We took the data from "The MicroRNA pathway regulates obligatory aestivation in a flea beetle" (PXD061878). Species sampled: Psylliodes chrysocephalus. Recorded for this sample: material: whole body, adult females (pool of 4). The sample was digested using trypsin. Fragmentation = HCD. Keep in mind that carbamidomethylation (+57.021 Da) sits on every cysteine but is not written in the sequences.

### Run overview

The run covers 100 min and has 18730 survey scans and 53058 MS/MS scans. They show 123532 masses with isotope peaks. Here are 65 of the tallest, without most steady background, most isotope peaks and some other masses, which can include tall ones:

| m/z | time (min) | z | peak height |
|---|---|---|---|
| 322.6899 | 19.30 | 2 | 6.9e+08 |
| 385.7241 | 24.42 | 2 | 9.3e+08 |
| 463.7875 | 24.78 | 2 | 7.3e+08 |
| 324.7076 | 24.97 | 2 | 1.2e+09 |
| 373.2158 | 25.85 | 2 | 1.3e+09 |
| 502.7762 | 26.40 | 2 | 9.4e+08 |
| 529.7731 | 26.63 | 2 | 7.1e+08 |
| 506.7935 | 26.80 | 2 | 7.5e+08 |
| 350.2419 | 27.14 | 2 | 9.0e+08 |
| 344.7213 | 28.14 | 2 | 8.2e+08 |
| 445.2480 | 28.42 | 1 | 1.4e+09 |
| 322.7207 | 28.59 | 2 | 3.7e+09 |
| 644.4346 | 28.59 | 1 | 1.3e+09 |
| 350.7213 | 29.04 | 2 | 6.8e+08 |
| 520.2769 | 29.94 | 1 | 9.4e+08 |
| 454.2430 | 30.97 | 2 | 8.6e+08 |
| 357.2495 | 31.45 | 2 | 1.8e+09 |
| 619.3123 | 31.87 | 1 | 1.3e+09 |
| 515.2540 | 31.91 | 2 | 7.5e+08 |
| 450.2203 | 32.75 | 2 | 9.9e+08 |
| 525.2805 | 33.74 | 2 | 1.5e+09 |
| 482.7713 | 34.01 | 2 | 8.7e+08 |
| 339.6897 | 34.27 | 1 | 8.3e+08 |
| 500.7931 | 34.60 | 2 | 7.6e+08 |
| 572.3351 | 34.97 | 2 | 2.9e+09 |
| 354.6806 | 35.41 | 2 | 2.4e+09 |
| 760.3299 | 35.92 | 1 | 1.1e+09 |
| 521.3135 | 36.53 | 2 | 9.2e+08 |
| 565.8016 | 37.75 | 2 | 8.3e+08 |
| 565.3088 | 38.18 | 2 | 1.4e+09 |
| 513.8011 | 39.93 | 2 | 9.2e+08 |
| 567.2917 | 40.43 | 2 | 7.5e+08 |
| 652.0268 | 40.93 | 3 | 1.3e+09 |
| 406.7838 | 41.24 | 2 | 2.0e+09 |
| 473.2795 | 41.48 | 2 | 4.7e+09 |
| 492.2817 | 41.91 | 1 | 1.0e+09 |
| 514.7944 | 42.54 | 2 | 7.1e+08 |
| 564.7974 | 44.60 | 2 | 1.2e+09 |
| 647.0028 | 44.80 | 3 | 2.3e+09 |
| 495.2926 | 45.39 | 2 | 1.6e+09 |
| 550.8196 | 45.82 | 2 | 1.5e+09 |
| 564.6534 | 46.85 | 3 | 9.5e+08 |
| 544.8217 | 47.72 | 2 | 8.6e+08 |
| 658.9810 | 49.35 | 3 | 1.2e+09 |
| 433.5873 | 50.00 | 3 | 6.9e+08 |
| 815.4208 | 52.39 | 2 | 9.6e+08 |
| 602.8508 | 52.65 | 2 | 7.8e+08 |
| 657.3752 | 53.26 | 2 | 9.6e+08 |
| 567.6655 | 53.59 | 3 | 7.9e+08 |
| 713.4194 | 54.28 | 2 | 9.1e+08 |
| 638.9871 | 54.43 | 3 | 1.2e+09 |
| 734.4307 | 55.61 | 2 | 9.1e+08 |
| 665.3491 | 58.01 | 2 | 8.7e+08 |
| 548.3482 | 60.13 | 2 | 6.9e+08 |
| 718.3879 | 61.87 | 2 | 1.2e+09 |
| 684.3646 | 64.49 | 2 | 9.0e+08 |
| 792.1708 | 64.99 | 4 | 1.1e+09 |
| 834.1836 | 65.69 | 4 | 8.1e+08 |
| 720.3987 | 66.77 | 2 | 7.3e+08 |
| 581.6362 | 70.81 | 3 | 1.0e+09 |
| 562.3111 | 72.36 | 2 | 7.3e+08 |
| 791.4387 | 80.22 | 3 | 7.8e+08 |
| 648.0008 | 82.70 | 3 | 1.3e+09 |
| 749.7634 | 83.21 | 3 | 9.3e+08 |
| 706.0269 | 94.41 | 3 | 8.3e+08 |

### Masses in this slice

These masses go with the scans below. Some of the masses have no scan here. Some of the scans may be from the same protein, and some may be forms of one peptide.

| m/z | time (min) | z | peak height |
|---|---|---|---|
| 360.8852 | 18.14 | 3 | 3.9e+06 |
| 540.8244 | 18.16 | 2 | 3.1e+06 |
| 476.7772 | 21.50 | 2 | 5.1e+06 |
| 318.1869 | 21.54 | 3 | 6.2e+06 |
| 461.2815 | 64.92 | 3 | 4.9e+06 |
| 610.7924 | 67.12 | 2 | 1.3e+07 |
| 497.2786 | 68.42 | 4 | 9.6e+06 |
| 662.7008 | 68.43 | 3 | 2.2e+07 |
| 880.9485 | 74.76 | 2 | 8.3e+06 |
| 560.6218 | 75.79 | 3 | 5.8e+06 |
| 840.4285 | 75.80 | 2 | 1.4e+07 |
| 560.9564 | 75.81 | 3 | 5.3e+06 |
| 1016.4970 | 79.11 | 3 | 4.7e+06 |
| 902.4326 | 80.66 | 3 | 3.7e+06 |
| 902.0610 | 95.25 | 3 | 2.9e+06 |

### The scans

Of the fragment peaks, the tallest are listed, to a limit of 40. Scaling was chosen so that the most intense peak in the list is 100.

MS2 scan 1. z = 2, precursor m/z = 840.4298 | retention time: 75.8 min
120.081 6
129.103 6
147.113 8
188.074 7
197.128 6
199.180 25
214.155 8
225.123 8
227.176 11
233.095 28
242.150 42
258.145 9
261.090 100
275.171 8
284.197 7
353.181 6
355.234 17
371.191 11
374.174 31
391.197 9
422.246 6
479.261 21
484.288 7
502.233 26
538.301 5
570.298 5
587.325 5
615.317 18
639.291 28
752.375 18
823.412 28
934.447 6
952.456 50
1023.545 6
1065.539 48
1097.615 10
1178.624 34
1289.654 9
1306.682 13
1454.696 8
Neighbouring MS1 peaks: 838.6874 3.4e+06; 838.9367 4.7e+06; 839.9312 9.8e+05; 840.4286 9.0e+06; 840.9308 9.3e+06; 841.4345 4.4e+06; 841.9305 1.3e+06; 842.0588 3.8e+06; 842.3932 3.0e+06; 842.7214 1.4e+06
Candidate peptides: {"MEIQLIEALCGFQK": "confident"}
Protein: DnaJ homolog subfamily A member 1 (PSYICH_LOCUS5665, A0A9P0CVB0)
Peak identities: 261.09: b2; 952.46: y8; 1065.54: y9; 242.15: internal IQ; 1178.62: y10; 374.17: b3; 823.41: y7; 233.10: a2; 639.29: y5; 502.23: b4; 199.18: internal LI-28; 479.26: y4; 752.38: y6; 615.32: b5; 355.23: internal IQL; 1306.68: y11; 227.18: internal LI; 371.19: internal EIQ; 1289.65: y11-17; 258.15: y2-17; 147.11: y1; 214.16: internal IQ-28; 275.17: y2; 120.08: F immonium; 353.18: internal EIQ-18; 129.10: y1-18; 1023.55: b9-18; 934.45: y8-18; 587.33: a5

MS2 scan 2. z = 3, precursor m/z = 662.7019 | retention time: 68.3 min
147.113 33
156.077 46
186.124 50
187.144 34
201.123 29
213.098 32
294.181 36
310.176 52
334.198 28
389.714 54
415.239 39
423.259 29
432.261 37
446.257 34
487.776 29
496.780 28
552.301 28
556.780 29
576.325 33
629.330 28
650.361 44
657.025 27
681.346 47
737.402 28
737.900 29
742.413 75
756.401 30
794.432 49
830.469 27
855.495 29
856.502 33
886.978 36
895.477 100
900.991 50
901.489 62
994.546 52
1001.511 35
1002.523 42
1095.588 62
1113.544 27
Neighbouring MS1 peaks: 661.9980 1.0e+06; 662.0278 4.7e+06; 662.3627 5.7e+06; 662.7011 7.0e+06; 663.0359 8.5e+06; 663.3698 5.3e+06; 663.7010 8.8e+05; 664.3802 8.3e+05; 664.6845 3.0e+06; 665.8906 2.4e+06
Candidate peptides: {"GKDVIHQLTVTLEELYK": "confident"}
Protein: DnaJ homolog subfamily A member 1 (PSYICH_LOCUS5665, A0A9P0CVB0)
Peak identities: 895.48: y7; 1095.59: y9; 901.49: y15^2 M+1; 389.71: b7^2; 310.18: y2; 994.55: y8; 900.99: y15^2; 186.12: b2; 794.43: y6; 681.35: y5; 650.36: b6; 446.26: b8^2; 147.11: y1; 737.90: y12^2 M+1; 487.78: b9-18^2; 201.12: internal TV; 423.26: y3; 737.40: y12^2; 496.78: b9^2; 552.30: y4; 657.03: p-17^3

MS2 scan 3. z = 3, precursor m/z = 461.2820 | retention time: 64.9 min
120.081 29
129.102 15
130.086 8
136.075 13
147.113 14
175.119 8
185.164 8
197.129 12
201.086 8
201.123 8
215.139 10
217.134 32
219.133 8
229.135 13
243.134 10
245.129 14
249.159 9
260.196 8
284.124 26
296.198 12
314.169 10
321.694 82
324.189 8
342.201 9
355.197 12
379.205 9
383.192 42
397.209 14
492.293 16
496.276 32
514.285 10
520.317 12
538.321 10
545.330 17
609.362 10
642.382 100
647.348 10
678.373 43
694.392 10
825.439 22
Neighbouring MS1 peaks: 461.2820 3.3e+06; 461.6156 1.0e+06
Candidate peptides: {"ELVITALPGEVIK": "confident"}
Protein: DnaJ homolog subfamily A member 1 (PSYICH_LOCUS5665, A0A9P0CVB0)
Peak identities: 642.38: y6; 321.69: y6^2; 383.19: internal PGEV; 496.28: internal PGEVI; 284.12: internal PGE; 545.33: y5; 129.10: y1-18; 397.21: internal LPGE; 147.11: y1; 215.14: a2; 609.36: b6-18; 243.13: b2; 538.32: b5-18; 342.20: b3; 260.20: y2; 324.19: b3-18; 130.09: y1-17

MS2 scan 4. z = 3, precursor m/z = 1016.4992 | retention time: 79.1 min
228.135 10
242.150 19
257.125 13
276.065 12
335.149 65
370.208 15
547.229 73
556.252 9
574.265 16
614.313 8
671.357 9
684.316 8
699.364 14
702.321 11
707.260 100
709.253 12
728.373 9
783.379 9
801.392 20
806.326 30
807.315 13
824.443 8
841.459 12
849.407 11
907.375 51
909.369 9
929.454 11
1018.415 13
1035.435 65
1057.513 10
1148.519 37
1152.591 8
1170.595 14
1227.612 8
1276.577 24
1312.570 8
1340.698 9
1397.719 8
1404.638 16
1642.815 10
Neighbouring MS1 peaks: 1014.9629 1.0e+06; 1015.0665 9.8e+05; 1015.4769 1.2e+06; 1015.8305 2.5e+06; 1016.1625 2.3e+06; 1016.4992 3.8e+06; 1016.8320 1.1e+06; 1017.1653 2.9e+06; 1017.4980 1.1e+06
Candidate peptides: {"GTGMQVQVQQLGLGMLQQIQTVCPDCR as its M+2 isotope": "confident"}
Protein: DnaJ homolog subfamily A member 1 (PSYICH_LOCUS5665, A0A9P0CVB0)
Peak identities: 707.26: y5; 547.23: y4; 335.15: y2; 1035.44: y8; 907.38: y7; 1148.52: y9; 806.33: y6; 1276.58: y10; 801.39: b8; 242.15: internal QL; 574.27: b6; 1404.64: y11; 370.21: internal QQL; 1170.60: b11; 257.13: internal QQ; 1018.42: y8-17; 276.07: internal DC; 702.32: b7; 929.45: b9; 1057.51: b10; 228.14: internal QV; 1340.70: b13; 556.25: b6-18; 783.38: b8-18; 684.32: b7-18; 1397.72: b14; 1152.59: b11-18; 1227.61: b12

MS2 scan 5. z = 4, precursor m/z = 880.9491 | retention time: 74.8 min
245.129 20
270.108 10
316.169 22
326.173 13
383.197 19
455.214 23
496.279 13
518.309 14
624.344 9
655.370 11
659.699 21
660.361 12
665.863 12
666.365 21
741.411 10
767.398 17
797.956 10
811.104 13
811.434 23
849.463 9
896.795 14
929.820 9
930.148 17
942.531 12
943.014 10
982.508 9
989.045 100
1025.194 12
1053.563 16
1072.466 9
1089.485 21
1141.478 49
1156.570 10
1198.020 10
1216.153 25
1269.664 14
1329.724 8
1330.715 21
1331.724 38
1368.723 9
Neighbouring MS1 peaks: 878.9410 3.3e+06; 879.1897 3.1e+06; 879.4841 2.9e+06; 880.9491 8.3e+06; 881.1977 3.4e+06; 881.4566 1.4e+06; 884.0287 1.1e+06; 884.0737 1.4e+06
Candidate peptides: {"IVFNGEGDQEPDLEPGDIIIVLDEKEHPVFR as its M+1 isotope": "fairly confident"}
Protein: DnaJ homolog subfamily A member 1 (PSYICH_LOCUS5665, A0A9P0CVB0)
Peak identities: 989.05: y17^2; 1216.15: y21^2; 455.21: internal EPDL; 811.43: y21^3 M+1; 1089.49: b10; 659.70: y17^3; 767.40: y6-17; 1053.56: y18^2; 518.31: y4; 896.80: y23^3; 1269.66: y10; 326.17: internal PDL; 496.28: internal PGDII; 811.10: y21^3; 655.37: y5; 797.96: y13^2; 741.41: y12^2; 1156.57: y9; 270.11: internal PGD; 1368.72: y11; 1072.47: b10-17

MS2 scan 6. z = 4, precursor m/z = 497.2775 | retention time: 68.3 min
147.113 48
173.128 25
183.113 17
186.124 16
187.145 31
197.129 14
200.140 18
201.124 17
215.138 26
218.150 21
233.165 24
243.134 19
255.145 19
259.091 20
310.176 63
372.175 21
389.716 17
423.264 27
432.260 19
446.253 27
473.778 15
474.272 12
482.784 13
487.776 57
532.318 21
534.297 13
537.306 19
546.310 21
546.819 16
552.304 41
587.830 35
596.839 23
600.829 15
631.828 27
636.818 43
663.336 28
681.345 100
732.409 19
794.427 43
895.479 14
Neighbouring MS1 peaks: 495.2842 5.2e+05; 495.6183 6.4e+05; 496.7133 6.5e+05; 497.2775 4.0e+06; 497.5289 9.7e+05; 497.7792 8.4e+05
The same neutral mass as scan 2, at another charge and at about the same time. Recurring here: scan 2's b8^2, y1, y2, y3, y4, y5, y6 and y7.
Candidate peptides: {"GKDVIHQLTVTLEELYK": "confident"}
Protein: DnaJ homolog subfamily A member 1 (PSYICH_LOCUS5665, A0A9P0CVB0)
Peak identities: 681.35: y5; 310.18: y2; 487.78: b9-18^2; 147.11: y1; 794.43: y6; 552.30: y4; 587.83: b11-18^2; 187.15: internal LT-28; 663.34: y5-18; 423.26: y3; 446.25: b8^2; 215.14: internal LT; 173.13: internal TV-28; 596.84: b11^2; 546.31: b10^2; 372.18: internal LEE; 259.09: internal EE; 537.31: b10-18^2; 243.13: internal LE; 389.72: b7^2; 183.11: internal TV-18; 201.12: internal TV; 186.12: b2; 895.48: y7; 197.13: internal LT-18; 534.30: y4-18

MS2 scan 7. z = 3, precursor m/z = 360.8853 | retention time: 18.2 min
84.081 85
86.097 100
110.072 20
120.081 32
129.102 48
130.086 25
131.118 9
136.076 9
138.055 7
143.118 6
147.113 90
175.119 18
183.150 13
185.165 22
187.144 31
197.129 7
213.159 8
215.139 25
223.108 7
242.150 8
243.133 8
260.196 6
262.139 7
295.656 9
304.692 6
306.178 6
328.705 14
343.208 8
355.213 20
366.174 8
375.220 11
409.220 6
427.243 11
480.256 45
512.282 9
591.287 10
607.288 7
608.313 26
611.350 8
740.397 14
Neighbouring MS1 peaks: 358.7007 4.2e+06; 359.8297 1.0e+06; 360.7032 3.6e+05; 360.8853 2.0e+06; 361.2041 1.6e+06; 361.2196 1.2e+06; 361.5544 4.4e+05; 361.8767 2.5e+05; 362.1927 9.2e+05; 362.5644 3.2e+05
Candidate peptides: {"KVLEVHIDK": "confident"}
Protein: DnaJ homolog subfamily A member 1 (PSYICH_LOCUS5665, A0A9P0CVB0)
Peak identities: 86.10: L/I immonium; 147.11: y1; 84.08: K-17 immonium; 129.10: y1-18; 130.09: y1-17; 110.07: H immonium; 355.21: p-17^3; 740.40: y6; 375.22: y3; 427.24: y7^2; 512.28: y4; 611.35: y5; 366.17: internal EVH; 262.14: y2; 306.18: y5^2

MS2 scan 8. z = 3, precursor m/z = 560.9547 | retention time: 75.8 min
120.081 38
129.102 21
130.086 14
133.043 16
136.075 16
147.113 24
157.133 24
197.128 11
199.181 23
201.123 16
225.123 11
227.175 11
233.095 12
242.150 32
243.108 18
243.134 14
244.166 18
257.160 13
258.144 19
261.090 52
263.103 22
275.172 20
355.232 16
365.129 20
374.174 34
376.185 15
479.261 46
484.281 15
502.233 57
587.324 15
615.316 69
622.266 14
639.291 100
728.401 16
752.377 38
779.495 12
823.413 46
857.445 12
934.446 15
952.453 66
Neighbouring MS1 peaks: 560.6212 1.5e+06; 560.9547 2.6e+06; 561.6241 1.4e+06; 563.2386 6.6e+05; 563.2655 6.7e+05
Candidate peptides: {"MEIQLIEALCGFQK as its M+1 isotope": "confident"}
Protein: DnaJ homolog subfamily A member 1 (PSYICH_LOCUS5665, A0A9P0CVB0)
Peak identities: 639.29: y5; 615.32: b5; 952.45: y8; 502.23: b4; 261.09: b2; 823.41: y7; 479.26: y4; 120.08: F immonium; 752.38: y6; 374.17: b3; 242.15: internal IQ; 147.11: y1; 199.18: internal LI-28; 129.10: y1-18; 365.13: internal CGF; 275.17: y2; 258.14: y2-17; 355.23: internal IQL; 728.40: b6; 133.04: C(cam) immonium; 587.32: a5; 934.45: y8-18; 130.09: y1-17; 243.13: internal EI; 622.27: y5-17; 257.16: y2-18; 233.10: a2; 857.45: b7; 227.18: internal LI; 225.12: internal EI-18

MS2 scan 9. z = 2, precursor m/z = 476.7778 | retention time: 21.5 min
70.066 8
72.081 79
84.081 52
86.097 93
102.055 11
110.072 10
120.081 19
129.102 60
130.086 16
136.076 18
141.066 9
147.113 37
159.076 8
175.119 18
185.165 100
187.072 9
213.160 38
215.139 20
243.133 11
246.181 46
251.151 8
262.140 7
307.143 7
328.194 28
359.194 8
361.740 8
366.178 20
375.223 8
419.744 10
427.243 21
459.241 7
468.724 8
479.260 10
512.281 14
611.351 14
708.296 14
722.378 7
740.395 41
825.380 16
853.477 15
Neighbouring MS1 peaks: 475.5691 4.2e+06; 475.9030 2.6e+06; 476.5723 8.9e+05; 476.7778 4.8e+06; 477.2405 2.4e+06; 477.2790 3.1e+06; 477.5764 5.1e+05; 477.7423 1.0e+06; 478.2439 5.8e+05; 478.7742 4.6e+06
Against scan 7, the neutral mass is about 128.09 Da lighter. Recurring here: scan 7's y1, y2, y3, y4, y5, y6 and y7^2.
Candidate peptides: {"VLEVHIDK": "confident"}
Protein: DnaJ homolog subfamily A member 1 (PSYICH_LOCUS5665, A0A9P0CVB0)
Peak identities: 185.17: a2; 86.10: L/I immonium; 72.08: V immonium; 129.10: y1-18; 84.08: K-17 immonium; 740.40: y6; 213.16: b2; 147.11: y1; 427.24: y7^2; 366.18: internal EVH; 215.14: internal LE-28; 130.09: y1-17; 853.48: y7; 512.28: y4; 611.35: y5; 243.13: internal LE; 102.06: E immonium; 110.07: H immonium; 479.26: internal LEVH; 375.22: y3; 251.15: internal HI; 722.38: y6-18; 262.14: y2

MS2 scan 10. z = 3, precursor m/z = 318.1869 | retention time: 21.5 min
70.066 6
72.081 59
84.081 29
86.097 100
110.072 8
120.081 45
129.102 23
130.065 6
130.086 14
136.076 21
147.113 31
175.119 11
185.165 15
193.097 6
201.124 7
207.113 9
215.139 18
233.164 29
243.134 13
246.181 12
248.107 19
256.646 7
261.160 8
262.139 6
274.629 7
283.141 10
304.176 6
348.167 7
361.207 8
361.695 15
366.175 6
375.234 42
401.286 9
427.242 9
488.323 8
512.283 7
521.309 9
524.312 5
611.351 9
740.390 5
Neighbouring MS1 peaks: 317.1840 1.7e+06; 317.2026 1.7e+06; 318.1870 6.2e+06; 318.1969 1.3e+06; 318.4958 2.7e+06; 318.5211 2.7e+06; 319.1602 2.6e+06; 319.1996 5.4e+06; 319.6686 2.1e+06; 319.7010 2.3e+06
The same neutral mass as scan 9, at another charge and at about the same time. Shared peaks include that scan's y1, y2, y4, y5, y6 and y7^2.
Candidate peptides: {"VLEVHIDK": "confident"}
Protein: DnaJ homolog subfamily A member 1 (PSYICH_LOCUS5665, A0A9P0CVB0)
Peak identities: 86.10: L/I immonium; 72.08: V immonium; 147.11: y1; 84.08: K-17 immonium; 129.10: y1-18; 215.14: internal LE-28; 185.17: a2; 361.70: y6-18^2; 130.09: y1-17; 243.13: internal LE; 611.35: y5; 427.24: y7^2; 110.07: H immonium; 256.65: y4^2; 348.17: internal EVH-18; 512.28: y4; 366.18: internal EVH; 262.14: y2; 740.39: y6

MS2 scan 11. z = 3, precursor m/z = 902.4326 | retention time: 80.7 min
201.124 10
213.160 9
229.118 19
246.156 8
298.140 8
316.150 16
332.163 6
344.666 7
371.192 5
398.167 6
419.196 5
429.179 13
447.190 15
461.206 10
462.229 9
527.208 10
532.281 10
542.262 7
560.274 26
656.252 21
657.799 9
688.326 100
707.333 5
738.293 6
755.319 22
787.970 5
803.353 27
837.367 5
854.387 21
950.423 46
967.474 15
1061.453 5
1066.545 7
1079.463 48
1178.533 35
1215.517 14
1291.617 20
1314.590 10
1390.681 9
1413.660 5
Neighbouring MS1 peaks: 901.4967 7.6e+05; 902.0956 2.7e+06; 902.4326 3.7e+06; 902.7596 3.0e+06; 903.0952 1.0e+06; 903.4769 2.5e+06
Candidate peptides: {"VESMIPDNAEEVVLVEFDPESEAR as its M+1 isotope": "confident"}
Protein: DnaJ homolog subfamily A member 1 (PSYICH_LOCUS5665, A0A9P0CVB0)
Peak identities: 688.33: y6; 1079.46: y9; 950.42: y8; 1178.53: y10; 803.35: y7; 560.27: b5; 656.25: internal PDNAEE; 1291.62: y11; 229.12: b2; 316.15: b3; 447.19: b4; 1215.52: b11; 429.18: b4-18; 1314.59: b12; 532.28: a5; 527.21: internal PDNAE; 461.21: internal ESMI; 201.12: a2; 213.16: internal VL; 462.23: y4; 1390.68: y12; 298.14: b3-18; 246.16: y2; 344.67: y6^2; 542.26: b5-18; 332.16: internal SMI; 398.17: internal PDNA; 1061.45: y9-18; 1413.66: b13; 419.20: a4

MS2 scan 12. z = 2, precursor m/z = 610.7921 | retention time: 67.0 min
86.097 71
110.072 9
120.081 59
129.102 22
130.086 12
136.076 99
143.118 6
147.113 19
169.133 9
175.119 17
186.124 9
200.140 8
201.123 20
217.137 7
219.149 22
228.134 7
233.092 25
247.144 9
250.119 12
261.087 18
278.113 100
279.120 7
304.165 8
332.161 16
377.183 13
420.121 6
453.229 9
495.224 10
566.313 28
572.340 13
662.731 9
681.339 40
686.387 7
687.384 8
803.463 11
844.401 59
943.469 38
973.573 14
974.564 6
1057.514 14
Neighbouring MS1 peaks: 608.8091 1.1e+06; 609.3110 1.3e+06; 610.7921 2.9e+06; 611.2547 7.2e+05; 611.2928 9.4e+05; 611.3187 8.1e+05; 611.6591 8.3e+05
Candidate peptides: {"YNVYDLFMR": "confident"}
Protein: DnaJ homolog subfamily A member 1 (PSYICH_LOCUS5665, A0A9P0CVB0)
Peak identities: 278.11: b2; 136.08: Y immonium; 86.10: L/I immonium; 844.40: y6; 120.08: F immonium; 681.34: y5; 943.47: y7; 566.31: y4; 261.09: b2-17; 175.12: y1; 1057.51: y8; 377.18: b3; 250.12: a2; 453.23: y3

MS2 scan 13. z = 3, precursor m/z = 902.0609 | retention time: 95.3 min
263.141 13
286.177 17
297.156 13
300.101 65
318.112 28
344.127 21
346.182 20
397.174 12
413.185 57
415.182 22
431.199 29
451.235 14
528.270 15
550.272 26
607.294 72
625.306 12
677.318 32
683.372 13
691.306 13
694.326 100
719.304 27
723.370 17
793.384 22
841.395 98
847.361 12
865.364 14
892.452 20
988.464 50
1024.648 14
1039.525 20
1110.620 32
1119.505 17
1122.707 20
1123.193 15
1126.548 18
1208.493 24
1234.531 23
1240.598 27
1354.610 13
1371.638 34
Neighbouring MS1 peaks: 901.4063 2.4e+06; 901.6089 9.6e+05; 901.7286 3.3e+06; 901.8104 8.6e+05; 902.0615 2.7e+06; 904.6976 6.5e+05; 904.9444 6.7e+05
Candidate peptides: {"EGGVSGGFSSPMDLFDMFFSGGFGGGR as its M+2 isotope": "fairly confident"}
Protein: DnaJ homolog subfamily A member 1 (PSYICH_LOCUS5665, A0A9P0CVB0)
Peak identities: 694.33: y8; 841.40: y9; 607.29: y7; 988.46: y10; 719.30: internal PMDLFD; 550.27: y6; 1208.49: b13; 1234.53: y12; 344.13: internal PMD; 346.18: y4; 1119.51: y11; 865.36: b10; 691.31: b8; 847.36: b10-18

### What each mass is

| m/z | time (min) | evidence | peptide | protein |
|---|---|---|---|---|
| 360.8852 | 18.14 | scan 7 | KVLEVHIDK | DnaJ homolog subfamily A member 1 (A0A9P0CVB0) |
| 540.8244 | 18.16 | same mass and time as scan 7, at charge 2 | KVLEVHIDK | DnaJ homolog subfamily A member 1 (A0A9P0CVB0) |
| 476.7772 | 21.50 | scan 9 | VLEVHIDK | DnaJ homolog subfamily A member 1 (A0A9P0CVB0) |
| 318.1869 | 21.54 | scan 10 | VLEVHIDK | DnaJ homolog subfamily A member 1 (A0A9P0CVB0) |
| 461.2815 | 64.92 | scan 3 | ELVITALPGEVIK | DnaJ homolog subfamily A member 1 (A0A9P0CVB0) |
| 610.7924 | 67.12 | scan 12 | YNVYDLFMR | DnaJ homolog subfamily A member 1 (A0A9P0CVB0) |
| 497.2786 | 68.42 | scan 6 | GKDVIHQLTVTLEELYK | DnaJ homolog subfamily A member 1 (A0A9P0CVB0) |
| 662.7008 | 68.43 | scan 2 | GKDVIHQLTVTLEELYK | DnaJ homolog subfamily A member 1 (A0A9P0CVB0) |
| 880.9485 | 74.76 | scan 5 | IVFNGEGDQEPDLEPGDIIIVLDEKEHPVFR as its M+1 isotope | DnaJ homolog subfamily A member 1 (A0A9P0CVB0) |
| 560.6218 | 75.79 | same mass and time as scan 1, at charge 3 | MEIQLIEALCGFQK | DnaJ homolog subfamily A member 1 (A0A9P0CVB0) |
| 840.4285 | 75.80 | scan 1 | MEIQLIEALCGFQK | DnaJ homolog subfamily A member 1 (A0A9P0CVB0) |
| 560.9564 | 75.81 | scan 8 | MEIQLIEALCGFQK as its M+1 isotope | DnaJ homolog subfamily A member 1 (A0A9P0CVB0) |
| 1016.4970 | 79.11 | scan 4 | GTGMQVQVQQLGLGMLQQIQTVCPDCR as its M+2 isotope | DnaJ homolog subfamily A member 1 (A0A9P0CVB0) |
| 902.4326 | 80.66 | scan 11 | VESMIPDNAEEVVLVEFDPESEAR as its M+1 isotope | DnaJ homolog subfamily A member 1 (A0A9P0CVB0) |
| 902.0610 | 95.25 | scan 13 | EGGVSGGFSSPMDLFDMFFSGGFGGGR as its M+2 isotope | DnaJ homolog subfamily A member 1 (A0A9P0CVB0) |

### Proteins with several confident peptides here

- Scans 1, 2, 3, 4, 5, 6, 7, 8, 9, 10, 11, 12 and 13: 10 peptides of DnaJ homolog subfamily A member 1 (PSYICH_LOCUS5665, A0A9P0CVB0). These scans cover residues 74-100, 108-124, 159-185, 210-218, 226-256, 258-280, 289-301 and 353-376 of its 402 residues.